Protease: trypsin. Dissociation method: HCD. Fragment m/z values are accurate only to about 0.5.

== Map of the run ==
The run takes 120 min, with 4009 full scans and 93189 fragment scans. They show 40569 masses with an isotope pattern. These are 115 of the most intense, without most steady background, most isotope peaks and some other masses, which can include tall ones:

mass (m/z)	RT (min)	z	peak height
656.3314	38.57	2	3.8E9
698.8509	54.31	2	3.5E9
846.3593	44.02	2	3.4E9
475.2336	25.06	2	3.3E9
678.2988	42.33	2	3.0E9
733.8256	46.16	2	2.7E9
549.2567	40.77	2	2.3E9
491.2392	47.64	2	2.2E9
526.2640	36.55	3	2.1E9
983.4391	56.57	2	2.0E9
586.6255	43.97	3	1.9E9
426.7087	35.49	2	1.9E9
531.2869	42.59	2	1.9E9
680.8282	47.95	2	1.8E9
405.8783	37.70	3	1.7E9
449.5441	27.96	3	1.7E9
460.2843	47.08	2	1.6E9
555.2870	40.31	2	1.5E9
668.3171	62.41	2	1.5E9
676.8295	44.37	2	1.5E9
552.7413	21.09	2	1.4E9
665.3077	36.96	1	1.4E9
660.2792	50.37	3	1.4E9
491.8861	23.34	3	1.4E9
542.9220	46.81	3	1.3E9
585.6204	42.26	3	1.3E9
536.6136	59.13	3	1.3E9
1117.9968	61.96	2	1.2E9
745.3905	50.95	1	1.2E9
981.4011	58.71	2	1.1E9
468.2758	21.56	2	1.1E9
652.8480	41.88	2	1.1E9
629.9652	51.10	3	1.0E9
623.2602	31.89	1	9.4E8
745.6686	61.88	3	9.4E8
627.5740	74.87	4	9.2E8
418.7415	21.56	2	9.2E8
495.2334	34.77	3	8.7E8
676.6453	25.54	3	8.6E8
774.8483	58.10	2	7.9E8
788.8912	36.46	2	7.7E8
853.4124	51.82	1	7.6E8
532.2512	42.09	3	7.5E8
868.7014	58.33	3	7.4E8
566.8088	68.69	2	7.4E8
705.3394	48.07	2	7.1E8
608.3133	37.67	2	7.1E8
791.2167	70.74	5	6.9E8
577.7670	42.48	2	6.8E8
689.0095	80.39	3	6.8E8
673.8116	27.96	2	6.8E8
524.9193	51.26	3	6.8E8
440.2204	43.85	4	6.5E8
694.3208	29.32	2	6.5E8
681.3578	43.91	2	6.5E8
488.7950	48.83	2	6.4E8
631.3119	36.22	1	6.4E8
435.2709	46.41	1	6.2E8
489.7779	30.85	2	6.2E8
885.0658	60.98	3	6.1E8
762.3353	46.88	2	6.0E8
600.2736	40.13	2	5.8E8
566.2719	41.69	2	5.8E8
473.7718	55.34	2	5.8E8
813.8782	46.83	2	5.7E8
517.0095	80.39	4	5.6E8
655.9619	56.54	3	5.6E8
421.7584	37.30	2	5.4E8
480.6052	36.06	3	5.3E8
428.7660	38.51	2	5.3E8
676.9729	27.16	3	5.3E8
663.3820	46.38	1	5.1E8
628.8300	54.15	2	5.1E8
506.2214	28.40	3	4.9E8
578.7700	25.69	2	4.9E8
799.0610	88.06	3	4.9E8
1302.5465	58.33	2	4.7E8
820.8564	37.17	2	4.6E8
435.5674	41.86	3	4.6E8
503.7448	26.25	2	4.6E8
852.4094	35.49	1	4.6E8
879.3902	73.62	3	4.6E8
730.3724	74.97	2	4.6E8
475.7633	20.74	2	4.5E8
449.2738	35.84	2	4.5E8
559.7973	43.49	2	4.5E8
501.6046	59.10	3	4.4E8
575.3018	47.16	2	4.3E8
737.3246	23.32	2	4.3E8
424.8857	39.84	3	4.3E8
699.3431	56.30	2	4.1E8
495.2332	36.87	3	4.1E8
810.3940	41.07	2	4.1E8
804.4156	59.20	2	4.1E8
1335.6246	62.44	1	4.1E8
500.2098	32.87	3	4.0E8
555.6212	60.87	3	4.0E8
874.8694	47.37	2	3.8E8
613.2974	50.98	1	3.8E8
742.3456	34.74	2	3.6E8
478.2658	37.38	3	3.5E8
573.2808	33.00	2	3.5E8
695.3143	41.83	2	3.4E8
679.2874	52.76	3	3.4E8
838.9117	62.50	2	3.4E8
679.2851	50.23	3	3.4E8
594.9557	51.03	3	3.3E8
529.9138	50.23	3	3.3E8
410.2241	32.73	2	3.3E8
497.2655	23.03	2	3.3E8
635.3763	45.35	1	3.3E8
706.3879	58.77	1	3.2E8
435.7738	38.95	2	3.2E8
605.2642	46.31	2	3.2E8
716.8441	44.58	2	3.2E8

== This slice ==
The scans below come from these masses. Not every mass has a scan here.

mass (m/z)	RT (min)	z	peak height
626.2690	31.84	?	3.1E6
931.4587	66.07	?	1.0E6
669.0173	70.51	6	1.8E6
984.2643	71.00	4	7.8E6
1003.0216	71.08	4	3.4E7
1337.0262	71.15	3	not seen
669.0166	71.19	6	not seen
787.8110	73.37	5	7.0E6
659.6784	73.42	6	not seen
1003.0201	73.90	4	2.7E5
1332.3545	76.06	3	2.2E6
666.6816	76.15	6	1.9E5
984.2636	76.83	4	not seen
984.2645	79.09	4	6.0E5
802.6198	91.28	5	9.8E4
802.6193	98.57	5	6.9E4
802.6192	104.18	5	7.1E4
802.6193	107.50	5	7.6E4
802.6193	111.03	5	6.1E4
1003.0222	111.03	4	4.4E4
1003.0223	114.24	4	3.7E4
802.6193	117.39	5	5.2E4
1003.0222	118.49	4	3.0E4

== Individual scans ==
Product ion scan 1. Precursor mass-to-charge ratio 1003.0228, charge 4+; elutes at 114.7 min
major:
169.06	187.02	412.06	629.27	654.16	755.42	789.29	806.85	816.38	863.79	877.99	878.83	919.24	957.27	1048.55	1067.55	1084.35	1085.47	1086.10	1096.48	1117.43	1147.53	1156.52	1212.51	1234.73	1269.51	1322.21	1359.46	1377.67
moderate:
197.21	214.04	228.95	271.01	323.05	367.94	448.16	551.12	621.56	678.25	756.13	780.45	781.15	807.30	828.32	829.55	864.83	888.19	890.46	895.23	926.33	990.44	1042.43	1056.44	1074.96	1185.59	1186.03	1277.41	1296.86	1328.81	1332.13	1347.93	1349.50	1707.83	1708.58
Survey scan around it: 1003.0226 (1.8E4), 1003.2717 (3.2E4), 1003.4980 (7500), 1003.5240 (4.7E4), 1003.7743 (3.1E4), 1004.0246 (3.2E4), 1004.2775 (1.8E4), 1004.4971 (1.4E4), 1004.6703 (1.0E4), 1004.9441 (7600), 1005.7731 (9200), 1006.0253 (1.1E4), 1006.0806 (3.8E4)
Ranked matches:
1) AISNNEAD[Carbamidomethyl]AVTLDGGLVYEAGLKPNNLKPVVAEFHGTK, doubtful, 20%
2) [Carbamidomethyl]-AISNNEADAVTLDGGLVYEAGLKPNNLKPVVAEFHGTK, doubtful, 5%
3) AISNNE[Carbamidomethyl]ADAVTLDGGLVYEAGLKPNNLKPVVAEFHGTK, doubtful, 5%
These differ only in where the modification sits.
Annotated peaks for the leading candidate: 789.29 is y7, 888.19 is y8, 1084.35 is y10, 1212.51 is y11, 1074.96 is y20++, 1156.52 is y21++, 1377.67 is y26++, 629.27 is b6, 1042.43 is b10, 1085.47 is y10 13C

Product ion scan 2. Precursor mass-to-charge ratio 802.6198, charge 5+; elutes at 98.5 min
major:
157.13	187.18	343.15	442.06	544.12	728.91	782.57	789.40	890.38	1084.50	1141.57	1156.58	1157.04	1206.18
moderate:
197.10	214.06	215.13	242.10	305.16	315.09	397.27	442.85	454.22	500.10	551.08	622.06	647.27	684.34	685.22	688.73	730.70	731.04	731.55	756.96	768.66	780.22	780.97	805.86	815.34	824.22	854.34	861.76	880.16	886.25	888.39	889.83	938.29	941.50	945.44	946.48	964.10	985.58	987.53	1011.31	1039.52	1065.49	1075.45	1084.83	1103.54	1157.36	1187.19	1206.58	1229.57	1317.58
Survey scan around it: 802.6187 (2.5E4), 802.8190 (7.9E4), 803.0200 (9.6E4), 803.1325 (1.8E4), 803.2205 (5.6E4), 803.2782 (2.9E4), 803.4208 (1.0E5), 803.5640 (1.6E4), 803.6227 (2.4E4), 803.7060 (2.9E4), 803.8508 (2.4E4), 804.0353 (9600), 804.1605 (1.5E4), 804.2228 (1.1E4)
Ranked matches: unassigned

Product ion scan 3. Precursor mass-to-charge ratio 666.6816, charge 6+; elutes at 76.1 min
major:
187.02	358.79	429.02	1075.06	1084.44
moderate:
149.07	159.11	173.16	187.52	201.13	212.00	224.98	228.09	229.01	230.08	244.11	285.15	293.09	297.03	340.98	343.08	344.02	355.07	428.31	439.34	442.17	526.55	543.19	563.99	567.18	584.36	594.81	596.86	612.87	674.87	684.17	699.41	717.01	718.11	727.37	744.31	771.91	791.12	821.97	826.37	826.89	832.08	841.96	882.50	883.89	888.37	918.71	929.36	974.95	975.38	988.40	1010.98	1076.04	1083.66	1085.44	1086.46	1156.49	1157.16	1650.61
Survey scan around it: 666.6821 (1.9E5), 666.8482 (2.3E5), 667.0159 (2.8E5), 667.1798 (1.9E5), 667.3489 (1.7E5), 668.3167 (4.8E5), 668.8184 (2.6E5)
Ranked matches:
1) [Carbamyl]-AISNNEADAVTLDGGLVYEAGLKPNNLKPVVAEFHGTK, tentative, 40%
Annotated peaks: 442.17 is y4, 888.37 is y8, 1084.44 is y10, 974.95 is y18++, 1010.98 is y19++, 1075.06 is y20++, 717.01 is y20+++, 1156.49 is y21++, 918.71 is y26+++, 228.09 is b2, 429.02 is b4, 543.19 is b5, 929.36 is b9, 988.40 is b19++, 230.08 is y2-H2O, 297.03 is b3-H2O, 1085.44 is y10 13C

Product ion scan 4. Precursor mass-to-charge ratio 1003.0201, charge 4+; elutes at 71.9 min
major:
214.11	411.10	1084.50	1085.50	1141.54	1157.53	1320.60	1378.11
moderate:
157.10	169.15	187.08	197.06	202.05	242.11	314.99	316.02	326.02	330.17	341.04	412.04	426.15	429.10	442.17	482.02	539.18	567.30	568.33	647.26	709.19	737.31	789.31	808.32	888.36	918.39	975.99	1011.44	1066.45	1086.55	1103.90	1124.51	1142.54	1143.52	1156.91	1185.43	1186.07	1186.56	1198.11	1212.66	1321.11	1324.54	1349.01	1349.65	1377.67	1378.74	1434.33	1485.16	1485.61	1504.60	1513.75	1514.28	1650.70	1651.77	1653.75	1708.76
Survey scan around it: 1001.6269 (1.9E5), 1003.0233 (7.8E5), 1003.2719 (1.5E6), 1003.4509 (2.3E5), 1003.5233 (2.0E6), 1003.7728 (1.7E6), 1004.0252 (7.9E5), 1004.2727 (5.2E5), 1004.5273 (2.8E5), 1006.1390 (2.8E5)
Ranked matches:
1) [Carbamidomethyl]-AISNNEADAVTLDGGLVYEAGLKPNNLKPVVAEFHGTK, doubtful, 35%
Annotated peaks: 442.17 is y4, 789.31 is y7, 888.36 is y8, 1084.50 is y10, 1212.66 is y11, 1650.70 is y15, 1156.91 is y21++, 1377.67 is y26++, 242.11 is b2, 1485.61 is b15, 975.99 is b28+++, 426.15 is b4-NH3, 539.18 is b5-H2O, 214.11 is a2

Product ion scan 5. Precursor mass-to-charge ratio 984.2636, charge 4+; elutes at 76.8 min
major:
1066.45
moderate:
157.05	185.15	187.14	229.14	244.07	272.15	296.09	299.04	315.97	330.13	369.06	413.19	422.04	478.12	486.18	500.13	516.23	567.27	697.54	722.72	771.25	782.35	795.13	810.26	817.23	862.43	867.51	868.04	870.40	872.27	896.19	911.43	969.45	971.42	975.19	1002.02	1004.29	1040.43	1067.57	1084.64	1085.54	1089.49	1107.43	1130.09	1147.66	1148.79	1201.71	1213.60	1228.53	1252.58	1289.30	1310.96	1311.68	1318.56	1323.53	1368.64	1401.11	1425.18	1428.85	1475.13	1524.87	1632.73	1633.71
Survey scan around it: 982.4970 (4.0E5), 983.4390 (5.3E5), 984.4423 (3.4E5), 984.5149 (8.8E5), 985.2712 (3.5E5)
Ranked matches: no reliable match

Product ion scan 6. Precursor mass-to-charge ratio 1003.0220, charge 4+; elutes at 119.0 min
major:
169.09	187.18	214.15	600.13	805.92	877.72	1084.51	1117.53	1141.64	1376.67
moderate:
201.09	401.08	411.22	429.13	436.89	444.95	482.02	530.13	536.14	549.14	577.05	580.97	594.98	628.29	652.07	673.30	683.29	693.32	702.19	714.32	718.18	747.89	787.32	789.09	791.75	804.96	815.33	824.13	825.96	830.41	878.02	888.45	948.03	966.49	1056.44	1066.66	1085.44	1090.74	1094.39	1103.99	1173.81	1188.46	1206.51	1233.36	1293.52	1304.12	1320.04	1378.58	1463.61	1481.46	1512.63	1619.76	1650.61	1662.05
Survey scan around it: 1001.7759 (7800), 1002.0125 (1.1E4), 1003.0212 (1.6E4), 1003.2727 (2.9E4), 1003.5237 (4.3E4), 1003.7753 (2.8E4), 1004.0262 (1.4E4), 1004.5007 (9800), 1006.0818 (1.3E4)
Ranked matches:
1) AISNNEADAVTLDGGLVYE[Carbamidomethyl]AGLKPNNLKPVVAEFHGTK, doubtful, 10%
2) AISNNEADAVTLD[Carbamidomethyl]GGLVYEAGLKPNNLKPVVAEFHGTK, doubtful, 10%
3) AISNNEADAVTLDGGLVYEAGLK[Carbamidomethyl]PNNLKPVVAEFHGTK, doubtful, 10%
4) [Carbamidomethyl]-AISNNEADAVTLDGGLVYEAGLKPNNLKPVVAEFHGTK, doubtful, 5%
These differ only in where the modification sits.
Annotated peaks for the leading candidate: 718.18 is y6, 888.45 is y8, 444.95 is y8++, 1084.51 is y10, 825.96 is y15++, 1320.04 is y24++, 1512.63 is y28++, 815.33 is b8, 1463.61 is b28++, 1066.66 is y10-H2O, 683.29 is b7-NH3, 1103.99 is y20++ or y31+++, 1085.44 is y10 13C

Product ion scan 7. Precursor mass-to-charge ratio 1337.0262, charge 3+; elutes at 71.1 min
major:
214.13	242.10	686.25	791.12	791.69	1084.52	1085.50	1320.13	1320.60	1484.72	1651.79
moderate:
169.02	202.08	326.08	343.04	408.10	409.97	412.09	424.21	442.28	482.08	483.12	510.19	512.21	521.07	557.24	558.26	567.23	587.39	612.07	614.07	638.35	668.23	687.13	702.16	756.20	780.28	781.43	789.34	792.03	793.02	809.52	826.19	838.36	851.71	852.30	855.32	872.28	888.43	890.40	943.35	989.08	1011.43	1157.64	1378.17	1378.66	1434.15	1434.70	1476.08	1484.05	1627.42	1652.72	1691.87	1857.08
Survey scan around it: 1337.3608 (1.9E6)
Ranked matches:
1) [Carbamidomethyl]-AISNNEADAVTLDGGLVYEAGLKPNNLKPVVAEFHGTK, tentative, 40%
Annotated peaks: 442.28 is y4, 789.34 is y7, 888.43 is y8, 1084.52 is y10, 826.19 is y15++, 890.40 is y16++, 1320.13 is y25++, 1434.15 is y27++, 1484.72 is y28++, 242.10 is b2, 557.24 is b5, 686.25 is b6, 872.28 is b8, 943.35 is b9, 424.21 is y4-H2O, 668.23 is b6-H2O, 855.32 is b8-NH3, 214.13 is a2, 687.13 is b6 13C

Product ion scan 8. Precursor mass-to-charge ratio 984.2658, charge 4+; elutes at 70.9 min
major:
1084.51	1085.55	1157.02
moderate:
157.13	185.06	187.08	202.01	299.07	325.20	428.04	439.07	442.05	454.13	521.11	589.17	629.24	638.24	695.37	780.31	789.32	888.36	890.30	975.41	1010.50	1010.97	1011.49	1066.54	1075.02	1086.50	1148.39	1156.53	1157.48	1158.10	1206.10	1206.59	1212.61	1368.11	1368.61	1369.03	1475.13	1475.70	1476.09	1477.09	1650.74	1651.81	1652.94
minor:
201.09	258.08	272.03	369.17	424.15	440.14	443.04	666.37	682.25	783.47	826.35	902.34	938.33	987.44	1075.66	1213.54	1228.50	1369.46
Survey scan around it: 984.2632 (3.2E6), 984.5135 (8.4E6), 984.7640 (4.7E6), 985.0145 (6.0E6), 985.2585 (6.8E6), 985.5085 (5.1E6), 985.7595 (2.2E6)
Ranked matches:
1) AISNNEADAVTLD[Dehydrated]GGLVYEAGLKPNNLKPVVAEFHGTK, leaning, 75%
2) AISNNEAD[Dehydrated]AVTLDGGLVYEAGLKPNNLKPVVAEFHGTK, doubtful, 5%
These differ only in where the modification sits.
Annotated peaks for the leading candidate: 442.05 is y4, 589.17 is y5, 789.32 is y7, 888.36 is y8, 987.44 is y9, 1084.51 is y10, 1212.61 is y11, 1650.74 is y15, 1010.50 is y19++, 1075.02 is y20++, 1157.02 is y21++, 1206.59 is y22++, 1368.61 is y26++, 1475.70 is y28++, 185.06 is b2, 272.03 is b3, 629.24 is b6, 424.15 is y4-H2O, 369.17 is b4-NH3, 682.25 is b7-H2O, 157.13 is a2, 1085.55 is y10 13C, 1213.54 is y11 13C, 1651.81 is y15 13C

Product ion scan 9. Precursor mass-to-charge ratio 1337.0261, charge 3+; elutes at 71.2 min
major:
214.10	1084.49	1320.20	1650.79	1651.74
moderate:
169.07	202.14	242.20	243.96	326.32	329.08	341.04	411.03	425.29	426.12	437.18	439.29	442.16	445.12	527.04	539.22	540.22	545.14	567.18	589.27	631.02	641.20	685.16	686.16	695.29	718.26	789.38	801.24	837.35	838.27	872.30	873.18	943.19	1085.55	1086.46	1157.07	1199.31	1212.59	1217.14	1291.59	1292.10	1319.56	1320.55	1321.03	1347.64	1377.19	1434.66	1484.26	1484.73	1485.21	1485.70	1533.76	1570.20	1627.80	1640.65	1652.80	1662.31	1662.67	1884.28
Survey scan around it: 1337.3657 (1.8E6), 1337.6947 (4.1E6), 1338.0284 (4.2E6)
Ranked matches:
1) [Carbamidomethyl]-AISNNEADAVTLDGGLVYEAGLKPNNLKPVVAEFHGTK, leaning, 65%
Annotated peaks: 442.16 is y4, 589.27 is y5, 718.26 is y6, 789.38 is y7, 1084.49 is y10, 1212.59 is y11, 1650.79 is y15, 1157.07 is y21++, 1291.59 is y24++, 1320.20 is y25++, 1377.19 is y26++, 1484.26 is y28++, 1533.76 is y29++, 1662.67 is y32++, 1884.28 is y36++, 242.20 is b2, 329.08 is b3, 686.16 is b6, 872.30 is b8, 943.19 is b9, 539.22 is b5-H2O, 540.22 is b5-NH3, 214.10 is a2, 873.18 is b8 13C, 1085.55 is y10 13C, 1651.74 is y15 13C

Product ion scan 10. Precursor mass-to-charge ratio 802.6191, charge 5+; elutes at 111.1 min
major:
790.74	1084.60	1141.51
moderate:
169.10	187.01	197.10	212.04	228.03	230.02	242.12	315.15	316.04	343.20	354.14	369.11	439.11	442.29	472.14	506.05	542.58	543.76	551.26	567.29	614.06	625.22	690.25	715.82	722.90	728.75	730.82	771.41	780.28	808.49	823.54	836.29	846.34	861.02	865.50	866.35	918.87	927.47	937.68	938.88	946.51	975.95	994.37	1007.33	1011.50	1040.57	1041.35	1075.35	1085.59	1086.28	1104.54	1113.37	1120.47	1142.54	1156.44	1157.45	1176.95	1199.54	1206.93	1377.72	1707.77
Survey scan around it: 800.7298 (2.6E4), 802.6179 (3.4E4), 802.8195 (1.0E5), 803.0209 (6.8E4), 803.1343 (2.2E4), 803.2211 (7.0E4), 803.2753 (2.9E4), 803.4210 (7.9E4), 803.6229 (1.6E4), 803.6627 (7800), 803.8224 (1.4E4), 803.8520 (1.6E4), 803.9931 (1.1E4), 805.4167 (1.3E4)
Ranked matches:
1) [Carbamidomethyl]-AISNNEADAVTLDGGLVYEAGLKPNNLKPVVAEFHGTK, doubtful, 25%
Annotated peaks: 442.29 is y4, 1084.60 is y10, 946.51 is y17++, 1075.35 is y20++, 1156.44 is y21++, 1377.72 is y26++, 918.87 is y26+++, 242.12 is b2, 975.95 is b28+++, 771.41 is y7-H2O or y21+++, 1085.59 is y10 13C

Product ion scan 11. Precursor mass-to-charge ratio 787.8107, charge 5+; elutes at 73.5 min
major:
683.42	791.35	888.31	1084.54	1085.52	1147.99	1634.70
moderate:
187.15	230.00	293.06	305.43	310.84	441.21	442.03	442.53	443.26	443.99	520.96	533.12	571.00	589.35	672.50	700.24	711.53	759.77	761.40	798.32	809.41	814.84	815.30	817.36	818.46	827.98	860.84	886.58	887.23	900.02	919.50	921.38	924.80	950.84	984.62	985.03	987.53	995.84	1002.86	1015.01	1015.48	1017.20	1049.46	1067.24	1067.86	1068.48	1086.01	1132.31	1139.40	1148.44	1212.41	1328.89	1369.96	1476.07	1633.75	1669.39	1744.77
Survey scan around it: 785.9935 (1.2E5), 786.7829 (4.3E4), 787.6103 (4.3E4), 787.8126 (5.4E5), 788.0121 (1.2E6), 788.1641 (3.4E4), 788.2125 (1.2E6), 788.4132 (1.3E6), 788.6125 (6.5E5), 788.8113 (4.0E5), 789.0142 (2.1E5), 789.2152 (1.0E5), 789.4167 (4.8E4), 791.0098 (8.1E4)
Ranked matches:
1) AISNNEADAVTLDGGLVYEAGLKPNN[Ammonia-loss]LKPVVAEFHGTK, doubtful, 20%
2) AISNNEADAVTLDGGLVYEAGLKPN[Ammonia-loss]NLKPVVAEFHGTK, doubtful, 15%
These differ only in where the modification sits.
Annotated peaks for the leading candidate: 442.03 is y4, 589.35 is y5, 888.31 is y8, 987.53 is y9, 1084.54 is y10, 1212.41 is y11, 1633.75 is y15, 817.36 is y15++, 711.53 is y20+++, 1147.99 is y21++, 950.84 is y27+++, 1476.07 is y28++, 700.24 is b7, 815.30 is b8, 886.58 is b9, 1002.86 is b20++, 798.32 is b8-NH3, 1068.48 is b11-H2O, 1085.52 is y10 13C

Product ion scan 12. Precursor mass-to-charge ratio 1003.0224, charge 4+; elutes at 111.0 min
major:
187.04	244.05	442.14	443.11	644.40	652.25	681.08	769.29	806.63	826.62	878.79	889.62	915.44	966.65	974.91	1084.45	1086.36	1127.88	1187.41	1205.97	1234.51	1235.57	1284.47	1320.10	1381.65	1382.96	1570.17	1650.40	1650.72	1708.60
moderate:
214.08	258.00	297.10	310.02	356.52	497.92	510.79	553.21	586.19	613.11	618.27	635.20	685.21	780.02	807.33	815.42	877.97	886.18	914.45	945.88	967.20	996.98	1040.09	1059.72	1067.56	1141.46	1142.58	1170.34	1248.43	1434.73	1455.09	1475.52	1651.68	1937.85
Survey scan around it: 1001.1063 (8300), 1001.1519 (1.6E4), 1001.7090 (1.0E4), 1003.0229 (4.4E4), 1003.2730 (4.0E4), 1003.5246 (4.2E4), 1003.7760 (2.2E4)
Ranked matches:
1) AISNNEADAVTLDGGLVYE[Carbamidomethyl]AGLKPNNLKPVVAEFHGTK, doubtful, 15%
2) AISNNEADAVTLD[Carbamidomethyl]GGLVYEAGLKPNNLKPVVAEFHGTK, doubtful, 15%
These differ only in where the modification sits.
Annotated peaks for the leading candidate: 442.14 is y4, 1084.45 is y10, 1650.72 is y15, 1234.51 is y22++, 1320.10 is y24++, 1127.88 is y32+++, 815.42 is b8, 886.18 is b9, 1086.36 is b11, 1059.72 is b21++, 244.05 is a3, 1651.68 is y15 13C

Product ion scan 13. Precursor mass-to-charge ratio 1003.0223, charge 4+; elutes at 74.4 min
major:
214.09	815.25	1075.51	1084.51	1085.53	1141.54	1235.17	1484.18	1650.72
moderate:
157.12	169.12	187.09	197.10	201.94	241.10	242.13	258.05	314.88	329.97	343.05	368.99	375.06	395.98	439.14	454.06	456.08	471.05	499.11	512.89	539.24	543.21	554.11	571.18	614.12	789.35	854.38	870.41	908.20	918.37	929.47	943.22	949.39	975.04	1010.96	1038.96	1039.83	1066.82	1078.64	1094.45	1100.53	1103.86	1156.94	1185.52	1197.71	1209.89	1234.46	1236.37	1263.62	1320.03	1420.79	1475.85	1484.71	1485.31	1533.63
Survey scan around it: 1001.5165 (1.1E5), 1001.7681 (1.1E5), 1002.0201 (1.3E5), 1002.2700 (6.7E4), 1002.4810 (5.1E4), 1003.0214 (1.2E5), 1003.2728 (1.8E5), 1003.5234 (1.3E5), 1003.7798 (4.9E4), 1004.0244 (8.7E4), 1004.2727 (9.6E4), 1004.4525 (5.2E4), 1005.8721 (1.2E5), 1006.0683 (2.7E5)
Ranked matches:
1) [Carbamidomethyl]-AISNNEADAVTLDGGLVYEAGLKPNNLKPVVAEFHGTK, doubtful, 25%
Annotated peaks: 789.35 is y7, 1084.51 is y10, 1650.72 is y15, 975.04 is y18++, 1010.96 is y19++, 1075.51 is y20++, 1156.94 is y21++, 1320.03 is y25++, 1484.18 is y28++, 1533.63 is y29++, 943.22 is b9, 539.24 is b5-H2O, 854.38 is b8-H2O, 214.09 is a2, 1085.53 is y10 13C

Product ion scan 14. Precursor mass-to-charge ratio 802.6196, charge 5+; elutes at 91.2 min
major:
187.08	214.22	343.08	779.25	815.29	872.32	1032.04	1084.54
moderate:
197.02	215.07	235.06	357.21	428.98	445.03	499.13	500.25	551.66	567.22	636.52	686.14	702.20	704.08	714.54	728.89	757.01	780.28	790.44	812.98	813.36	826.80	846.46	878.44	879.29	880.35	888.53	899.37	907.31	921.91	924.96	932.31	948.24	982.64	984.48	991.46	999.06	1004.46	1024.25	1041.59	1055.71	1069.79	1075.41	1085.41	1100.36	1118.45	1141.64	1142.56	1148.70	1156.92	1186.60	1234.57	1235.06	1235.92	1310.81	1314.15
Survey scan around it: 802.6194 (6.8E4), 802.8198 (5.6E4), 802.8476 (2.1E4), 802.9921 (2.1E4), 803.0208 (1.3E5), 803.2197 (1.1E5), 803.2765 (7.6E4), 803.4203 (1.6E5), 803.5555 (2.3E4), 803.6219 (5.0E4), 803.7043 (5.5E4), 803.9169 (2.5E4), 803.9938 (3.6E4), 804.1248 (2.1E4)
Ranked matches:
1) AISNNEADAVTLDGGLVYEAGLKPNNLKPVVAEFH[Carbamidomethyl]GTK, doubtful, 15%
2) [Carbamidomethyl]-AISNNEADAVTLDGGLVYEAGLKPNNLKPVVAEFHGTK, doubtful, 15%
These differ only in where the modification sits.
Annotated peaks for the leading candidate: 499.13 is y4, 846.46 is y7, 1141.64 is y10, 790.44 is y21+++, 1234.57 is y22++, 899.37 is y25+++, 815.29 is b8, 1314.15 is b26++, 1235.92 is b35+++, 1310.81 is y24-H2O++

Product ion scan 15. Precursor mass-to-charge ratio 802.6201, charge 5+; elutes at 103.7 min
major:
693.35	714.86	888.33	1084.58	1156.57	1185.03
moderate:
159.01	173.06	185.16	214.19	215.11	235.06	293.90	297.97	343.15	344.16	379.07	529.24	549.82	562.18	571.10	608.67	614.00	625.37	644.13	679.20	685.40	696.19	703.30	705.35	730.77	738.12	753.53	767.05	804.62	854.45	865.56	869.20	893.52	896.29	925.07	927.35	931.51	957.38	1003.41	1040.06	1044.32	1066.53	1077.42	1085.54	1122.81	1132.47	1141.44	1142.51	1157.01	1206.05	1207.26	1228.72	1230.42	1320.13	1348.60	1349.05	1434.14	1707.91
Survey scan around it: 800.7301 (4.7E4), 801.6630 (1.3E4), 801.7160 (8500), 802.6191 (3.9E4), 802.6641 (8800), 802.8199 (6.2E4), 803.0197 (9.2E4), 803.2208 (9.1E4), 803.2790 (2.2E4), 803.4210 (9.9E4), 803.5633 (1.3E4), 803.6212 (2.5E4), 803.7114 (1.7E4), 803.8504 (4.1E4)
Ranked matches:
1) AISNNEADAVTLDGGLVYEAGLKPNNLK[Carbamidomethyl]PVVAEFHGTK, doubtful, 25%
2) AISNNEADAVTLDGGLVYEAGLKPNNLKPVVAEFH[Carbamidomethyl]GTK, doubtful, 5%
These differ only in where the modification sits.
Annotated peaks for the leading candidate: 888.33 is y8, 1084.58 is y10, 1707.91 is y15, 854.45 is y15++, 693.35 is y19+++, 1185.03 is y21++, 1320.13 is y24++, 1348.60 is y25++, 185.16 is b2, 714.86 is b15++, 1066.53 is y10-H2O, 1142.51 is b23-H2O++, 1085.54 is y10 13C

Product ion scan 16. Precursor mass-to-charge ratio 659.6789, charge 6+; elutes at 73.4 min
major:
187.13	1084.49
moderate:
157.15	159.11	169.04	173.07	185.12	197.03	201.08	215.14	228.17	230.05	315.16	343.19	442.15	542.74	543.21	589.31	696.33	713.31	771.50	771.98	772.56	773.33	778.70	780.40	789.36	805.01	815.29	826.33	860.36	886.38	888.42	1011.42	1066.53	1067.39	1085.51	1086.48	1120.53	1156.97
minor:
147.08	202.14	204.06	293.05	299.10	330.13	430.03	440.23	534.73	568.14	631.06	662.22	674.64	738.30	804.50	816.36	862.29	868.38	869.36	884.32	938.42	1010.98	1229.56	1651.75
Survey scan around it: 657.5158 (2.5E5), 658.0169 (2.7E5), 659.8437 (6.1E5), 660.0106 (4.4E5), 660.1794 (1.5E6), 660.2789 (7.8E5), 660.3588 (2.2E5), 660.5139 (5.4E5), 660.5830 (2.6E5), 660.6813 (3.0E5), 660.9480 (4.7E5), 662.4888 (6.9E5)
Ranked matches:
1) AISNNEADAVTLDGGLVYEAGLKPNN[Deamidated]LKPVVAEFHGTK, tentative, 45%
2) AISNNEADAVTLDGGLVYEAGLKPN[Deamidated]NLKPVVAEFHGTK, tentative, 40%
These differ only in where the modification sits.
Annotated peaks for the leading candidate: 147.08 is y1, 442.15 is y4, 589.31 is y5, 789.36 is y7, 888.42 is y8, 1084.49 is y10, 542.74 is y10++, 1651.75 is y15, 1011.42 is y19++, 674.64 is y19+++, 1156.97 is y21++, 805.01 is y22+++, 185.12 is b2, 315.16 is b6++, 815.29 is b8, 886.38 is b9, 230.05 is y2-H2O, 868.38 is b9-H2O, 157.15 is a2, 1066.53 is y10-H2O or y20-H2O++, 1085.51 is y10 13C

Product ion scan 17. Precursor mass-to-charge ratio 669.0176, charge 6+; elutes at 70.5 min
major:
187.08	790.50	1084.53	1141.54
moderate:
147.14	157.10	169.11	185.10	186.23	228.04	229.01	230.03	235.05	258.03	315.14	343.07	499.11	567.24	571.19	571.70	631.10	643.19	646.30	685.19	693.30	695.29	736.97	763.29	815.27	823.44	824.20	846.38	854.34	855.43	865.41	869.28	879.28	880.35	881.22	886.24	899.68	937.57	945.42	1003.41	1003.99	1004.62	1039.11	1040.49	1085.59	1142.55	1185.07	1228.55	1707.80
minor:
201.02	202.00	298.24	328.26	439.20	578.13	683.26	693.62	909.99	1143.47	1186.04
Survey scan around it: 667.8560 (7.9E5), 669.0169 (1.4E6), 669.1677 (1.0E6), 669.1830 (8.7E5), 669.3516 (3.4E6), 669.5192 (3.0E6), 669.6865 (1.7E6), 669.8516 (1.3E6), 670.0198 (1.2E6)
Ranked matches:
1) AISNNEADAVTLDGGLVYEAGLKPNNLKPVVAEFH[Carbamidomethyl]GTK, doubtful, 35%
Annotated peaks: 147.14 is y1, 499.11 is y4, 646.30 is y5, 846.38 is y7, 945.42 is y8, 1141.54 is y10, 1707.80 is y15, 1039.11 is y19++, 693.30 is y19+++, 1185.07 is y21++, 790.50 is y21+++, 823.44 is y22+++, 880.35 is y24+++, 937.57 is y26+++, 185.10 is b2, 815.27 is b8, 886.24 is b9, 230.03 is y2-H2O, 683.26 is b7-NH3, 869.28 is b9-NH3, 157.10 is a2, 1142.55 is y10 13C

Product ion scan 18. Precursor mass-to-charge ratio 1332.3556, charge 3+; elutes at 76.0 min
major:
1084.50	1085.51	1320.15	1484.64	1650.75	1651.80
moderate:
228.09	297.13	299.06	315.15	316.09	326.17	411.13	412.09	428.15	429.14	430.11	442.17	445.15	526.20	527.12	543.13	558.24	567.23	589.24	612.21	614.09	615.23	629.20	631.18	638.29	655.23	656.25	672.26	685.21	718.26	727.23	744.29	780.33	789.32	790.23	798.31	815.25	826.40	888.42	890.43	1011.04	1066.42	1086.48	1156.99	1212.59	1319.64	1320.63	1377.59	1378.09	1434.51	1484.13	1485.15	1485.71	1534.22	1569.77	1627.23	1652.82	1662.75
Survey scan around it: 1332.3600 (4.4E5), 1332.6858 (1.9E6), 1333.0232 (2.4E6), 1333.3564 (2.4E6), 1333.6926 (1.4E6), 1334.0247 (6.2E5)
Ranked matches:
1) [Carbamyl]-AISNNEADAVTLDGGLVYEAGLKPNNLKPVVAEFHGTK, leaning, 65%
Annotated peaks: 442.17 is y4, 589.24 is y5, 718.26 is y6, 789.32 is y7, 888.42 is y8, 1084.50 is y10, 1212.59 is y11, 1650.75 is y15, 1011.04 is y19++, 1156.99 is y21++, 1320.15 is y25++, 1377.59 is y26++, 1484.64 is y28++, 1534.22 is y29++, 1569.77 is y30++, 1627.23 is y31++, 1662.75 is y32++, 228.09 is b2, 315.15 is b3, 543.13 is b5, 672.26 is b6, 297.13 is b3-H2O, 411.13 is b4-H2O, 412.09 is b4-NH3, 526.20 is b5-NH3, 655.23 is b6-NH3, 1085.51 is y10 13C, 1651.80 is y15 13C

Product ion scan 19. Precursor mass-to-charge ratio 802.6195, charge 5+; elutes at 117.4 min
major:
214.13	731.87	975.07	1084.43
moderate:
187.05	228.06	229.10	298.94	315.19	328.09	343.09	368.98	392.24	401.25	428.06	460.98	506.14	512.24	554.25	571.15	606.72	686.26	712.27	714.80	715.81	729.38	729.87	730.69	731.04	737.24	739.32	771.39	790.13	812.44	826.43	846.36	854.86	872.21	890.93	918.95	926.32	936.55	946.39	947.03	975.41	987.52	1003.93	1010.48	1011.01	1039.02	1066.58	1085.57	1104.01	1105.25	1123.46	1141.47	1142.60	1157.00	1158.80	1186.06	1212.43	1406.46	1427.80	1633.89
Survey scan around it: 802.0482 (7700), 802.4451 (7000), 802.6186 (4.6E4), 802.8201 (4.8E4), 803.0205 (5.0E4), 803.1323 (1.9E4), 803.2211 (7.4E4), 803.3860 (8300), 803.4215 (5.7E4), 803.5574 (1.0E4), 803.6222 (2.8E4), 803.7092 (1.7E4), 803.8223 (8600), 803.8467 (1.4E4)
Ranked matches: no reliable match

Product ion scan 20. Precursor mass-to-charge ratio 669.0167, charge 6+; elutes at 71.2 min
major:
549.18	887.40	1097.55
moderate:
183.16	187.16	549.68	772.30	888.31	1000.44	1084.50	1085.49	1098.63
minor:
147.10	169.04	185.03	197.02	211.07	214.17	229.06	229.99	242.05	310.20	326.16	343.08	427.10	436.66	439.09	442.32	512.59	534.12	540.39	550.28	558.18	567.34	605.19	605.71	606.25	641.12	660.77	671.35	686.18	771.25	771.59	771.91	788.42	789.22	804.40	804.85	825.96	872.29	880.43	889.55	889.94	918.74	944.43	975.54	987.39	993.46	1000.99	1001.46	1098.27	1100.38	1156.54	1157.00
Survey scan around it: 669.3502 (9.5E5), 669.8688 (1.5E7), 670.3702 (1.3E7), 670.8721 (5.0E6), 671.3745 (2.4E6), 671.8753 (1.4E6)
Ranked matches:
1) [Carbamidomethyl]-AISNNEADAVTLDGGLVYEAGLKPNNLKPVVAEFHGTK, doubtful, 30%
Annotated peaks: 147.10 is y1, 442.32 is y4, 789.22 is y7, 987.39 is y9, 1084.50 is y10, 1156.54 is y21++, 242.05 is b2, 686.18 is b6, 872.29 is b8, 772.30 is y7-NH3, 214.17 is a2, 1085.49 is y10 13C

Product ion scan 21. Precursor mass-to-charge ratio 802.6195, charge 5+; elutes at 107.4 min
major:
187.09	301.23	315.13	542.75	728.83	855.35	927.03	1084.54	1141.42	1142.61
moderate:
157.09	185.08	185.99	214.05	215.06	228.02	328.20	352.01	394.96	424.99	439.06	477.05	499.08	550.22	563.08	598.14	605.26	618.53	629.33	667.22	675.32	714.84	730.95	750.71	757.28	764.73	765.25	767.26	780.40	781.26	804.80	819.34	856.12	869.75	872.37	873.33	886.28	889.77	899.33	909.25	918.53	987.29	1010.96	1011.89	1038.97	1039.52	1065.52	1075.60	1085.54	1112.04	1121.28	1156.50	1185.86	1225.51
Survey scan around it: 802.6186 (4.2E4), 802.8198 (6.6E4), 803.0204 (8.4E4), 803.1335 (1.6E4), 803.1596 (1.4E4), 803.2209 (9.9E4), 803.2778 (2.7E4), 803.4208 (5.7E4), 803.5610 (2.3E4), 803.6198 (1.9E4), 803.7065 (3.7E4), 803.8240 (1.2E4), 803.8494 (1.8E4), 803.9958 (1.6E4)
Ranked matches:
1) AISNNEAD[Carbamidomethyl]AVTLDGGLVYEAGLKPNNLKPVVAEFHGTK, doubtful, 10%
2) AISNNEADAVTLDGGLVYEAGLKPNNLK[Carbamidomethyl]PVVAEFHGTK, doubtful, 5%
3) [Carbamidomethyl]-AISNNEADAVTLDGGLVYEAGLKPNNLKPVVAEFHGTK, doubtful, 5%
4) AISNNEADAVTLDGGLVYEAGLK[Carbamidomethyl]PNNLKPVVAEFHGTK, doubtful, 5%
These differ only in where the modification sits.
Annotated peaks for the leading candidate: 1084.54 is y10, 542.75 is y10++, 1010.96 is y19++, 1156.50 is y21++, 804.80 is y22+++, 185.08 is b2, 629.33 is b6, 872.37 is b8, 157.09 is a2, 873.33 is b8 13C, 1085.54 is y10 13C

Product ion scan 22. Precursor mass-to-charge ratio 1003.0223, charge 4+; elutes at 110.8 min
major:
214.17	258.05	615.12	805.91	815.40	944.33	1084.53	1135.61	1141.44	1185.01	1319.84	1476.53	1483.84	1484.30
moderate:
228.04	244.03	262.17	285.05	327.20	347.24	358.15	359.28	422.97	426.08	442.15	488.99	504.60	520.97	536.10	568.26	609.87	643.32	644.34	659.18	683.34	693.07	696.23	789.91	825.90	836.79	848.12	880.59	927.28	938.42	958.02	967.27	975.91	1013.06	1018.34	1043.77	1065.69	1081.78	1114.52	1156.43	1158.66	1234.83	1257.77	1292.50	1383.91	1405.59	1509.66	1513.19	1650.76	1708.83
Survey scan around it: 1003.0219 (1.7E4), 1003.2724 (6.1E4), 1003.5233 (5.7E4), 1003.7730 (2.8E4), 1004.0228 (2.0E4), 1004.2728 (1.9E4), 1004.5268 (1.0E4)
Ranked matches:
1) AISNNEADAVTLDGGLVYE[Carbamidomethyl]AGLKPNNLKPVVAEFHGTK, doubtful, 20%
2) AISNNEADAVTLDGGLVYEAGLK[Carbamidomethyl]PNNLKPVVAEFHGTK, doubtful, 10%
3) AISNNEADAVTLD[Carbamidomethyl]GGLVYEAGLKPNNLKPVVAEFHGTK, doubtful, 5%
These differ only in where the modification sits.
Annotated peaks for the leading candidate: 442.15 is y4, 1084.53 is y10, 1650.76 is y15, 825.90 is y15++, 1185.01 is y21++, 1234.83 is y22++, 1319.84 is y24++, 1405.59 is y26++, 1513.19 is y28++, 1065.69 is y30+++, 815.40 is b8, 975.91 is b28+++, 683.34 is b7-NH3, 244.03 is a3

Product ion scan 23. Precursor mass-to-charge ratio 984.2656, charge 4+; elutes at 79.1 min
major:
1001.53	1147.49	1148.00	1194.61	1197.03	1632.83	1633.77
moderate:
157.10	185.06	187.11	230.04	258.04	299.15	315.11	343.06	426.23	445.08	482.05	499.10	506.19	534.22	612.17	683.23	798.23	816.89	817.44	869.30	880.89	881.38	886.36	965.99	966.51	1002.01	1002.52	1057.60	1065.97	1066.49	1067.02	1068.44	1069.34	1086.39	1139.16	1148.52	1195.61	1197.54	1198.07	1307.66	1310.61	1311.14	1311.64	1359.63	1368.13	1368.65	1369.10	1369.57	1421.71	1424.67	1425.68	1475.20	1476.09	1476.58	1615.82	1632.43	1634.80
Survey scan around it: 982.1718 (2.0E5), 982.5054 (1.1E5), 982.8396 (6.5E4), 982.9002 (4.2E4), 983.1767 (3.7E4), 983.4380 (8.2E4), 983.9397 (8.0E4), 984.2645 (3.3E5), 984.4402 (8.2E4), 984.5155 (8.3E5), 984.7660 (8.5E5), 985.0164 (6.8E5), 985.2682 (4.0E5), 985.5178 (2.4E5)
Ranked matches:
1) AISNNEADAVTLDGGLVYEAGLKPNNLKPVVAEFHGT[Dehydrated]K, tentative, 60%
2) AISNNEADAVTLDGGLVYEAGLKPNNLKPVVAE[Dehydrated]FHGTK, doubtful, 25%
These differ only in where the modification sits.
Annotated peaks for the leading candidate: 230.04 is y2, 1066.49 is y10, 1194.61 is y11, 1307.66 is y12, 1421.71 is y13, 1632.83 is y15, 816.89 is y15++, 880.89 is y16++, 965.99 is y18++, 1001.53 is y19++, 1065.97 is y20++, 1147.49 is y21++, 1197.03 is y22++, 1311.14 is y25++, 1368.13 is y26++, 1424.67 is y27++, 1475.20 is y28++, 185.06 is b2, 886.36 is b9, 1086.39 is b11, 1615.82 is y15-NH3, 482.05 is b5-H2O, 612.17 is b6-NH3, 798.23 is b8-NH3, 869.30 is b9-NH3, 1068.44 is b11-H2O, 157.10 is a2, 683.23 is b7-NH3 or y6-NH3, 1195.61 is y11 13C, 1633.77 is y15 13C

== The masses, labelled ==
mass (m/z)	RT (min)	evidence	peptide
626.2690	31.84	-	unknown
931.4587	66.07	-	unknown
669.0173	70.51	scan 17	AISNNEADAVTLDGGLVYEAGLKPNNLKPVVAEFH[Carbamidomethyl]GTK (only a guess)
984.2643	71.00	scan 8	AISNNEADAVTLD[Dehydrated]GGLVYEAGLKPNNLKPVVAEFHGTK (uncertain)
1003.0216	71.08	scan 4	[Carbamidomethyl]-AISNNEADAVTLDGGLVYEAGLKPNNLKPVVAEFHGTK (only a guess)
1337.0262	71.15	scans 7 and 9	[Carbamidomethyl]-AISNNEADAVTLDGGLVYEAGLKPNNLKPVVAEFHGTK (uncertain)
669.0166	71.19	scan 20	[Carbamidomethyl]-AISNNEADAVTLDGGLVYEAGLKPNNLKPVVAEFHGTK (only a guess)
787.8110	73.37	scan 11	AISNNEADAVTLDGGLVYEAGLKPNN[Ammonia-loss]LKPVVAEFHGTK (only a guess)
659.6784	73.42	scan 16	AISNNEADAVTLDGGLVYEAGLKPNN[Deamidated]LKPVVAEFHGTK (site uncertain)
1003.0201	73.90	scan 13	[Carbamidomethyl]-AISNNEADAVTLDGGLVYEAGLKPNNLKPVVAEFHGTK (only a guess)
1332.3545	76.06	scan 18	[Carbamyl]-AISNNEADAVTLDGGLVYEAGLKPNNLKPVVAEFHGTK (uncertain)
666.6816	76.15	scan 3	[Carbamyl]-AISNNEADAVTLDGGLVYEAGLKPNNLKPVVAEFHGTK (only a guess)
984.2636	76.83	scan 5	unknown
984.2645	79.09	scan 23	AISNNEADAVTLDGGLVYEAGLKPNNLKPVVAEFHGT[Dehydrated]K (site uncertain)
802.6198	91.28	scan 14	AISNNEADAVTLDGGLVYEAGLKPNNLKPVVAEFH[Carbamidomethyl]GTK (only a guess)
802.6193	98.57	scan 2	unknown
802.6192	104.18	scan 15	AISNNEADAVTLDGGLVYEAGLKPNNLK[Carbamidomethyl]PVVAEFHGTK (only a guess)
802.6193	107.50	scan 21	AISNNEAD[Carbamidomethyl]AVTLDGGLVYEAGLKPNNLKPVVAEFHGTK (only a guess)
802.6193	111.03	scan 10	[Carbamidomethyl]-AISNNEADAVTLDGGLVYEAGLKPNNLKPVVAEFHGTK (only a guess)
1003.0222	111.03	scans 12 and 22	AISNNEADAVTLDGGLVYE[Carbamidomethyl]AGLKPNNLKPVVAEFHGTK (only a guess)
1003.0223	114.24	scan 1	AISNNEAD[Carbamidomethyl]AVTLDGGLVYEAGLKPNNLKPVVAEFHGTK (only a guess)
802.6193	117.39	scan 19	unknown
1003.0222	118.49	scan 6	AISNNEADAVTLDGGLVYE[Carbamidomethyl]AGLKPNNLKPVVAEFHGTK (only a guess)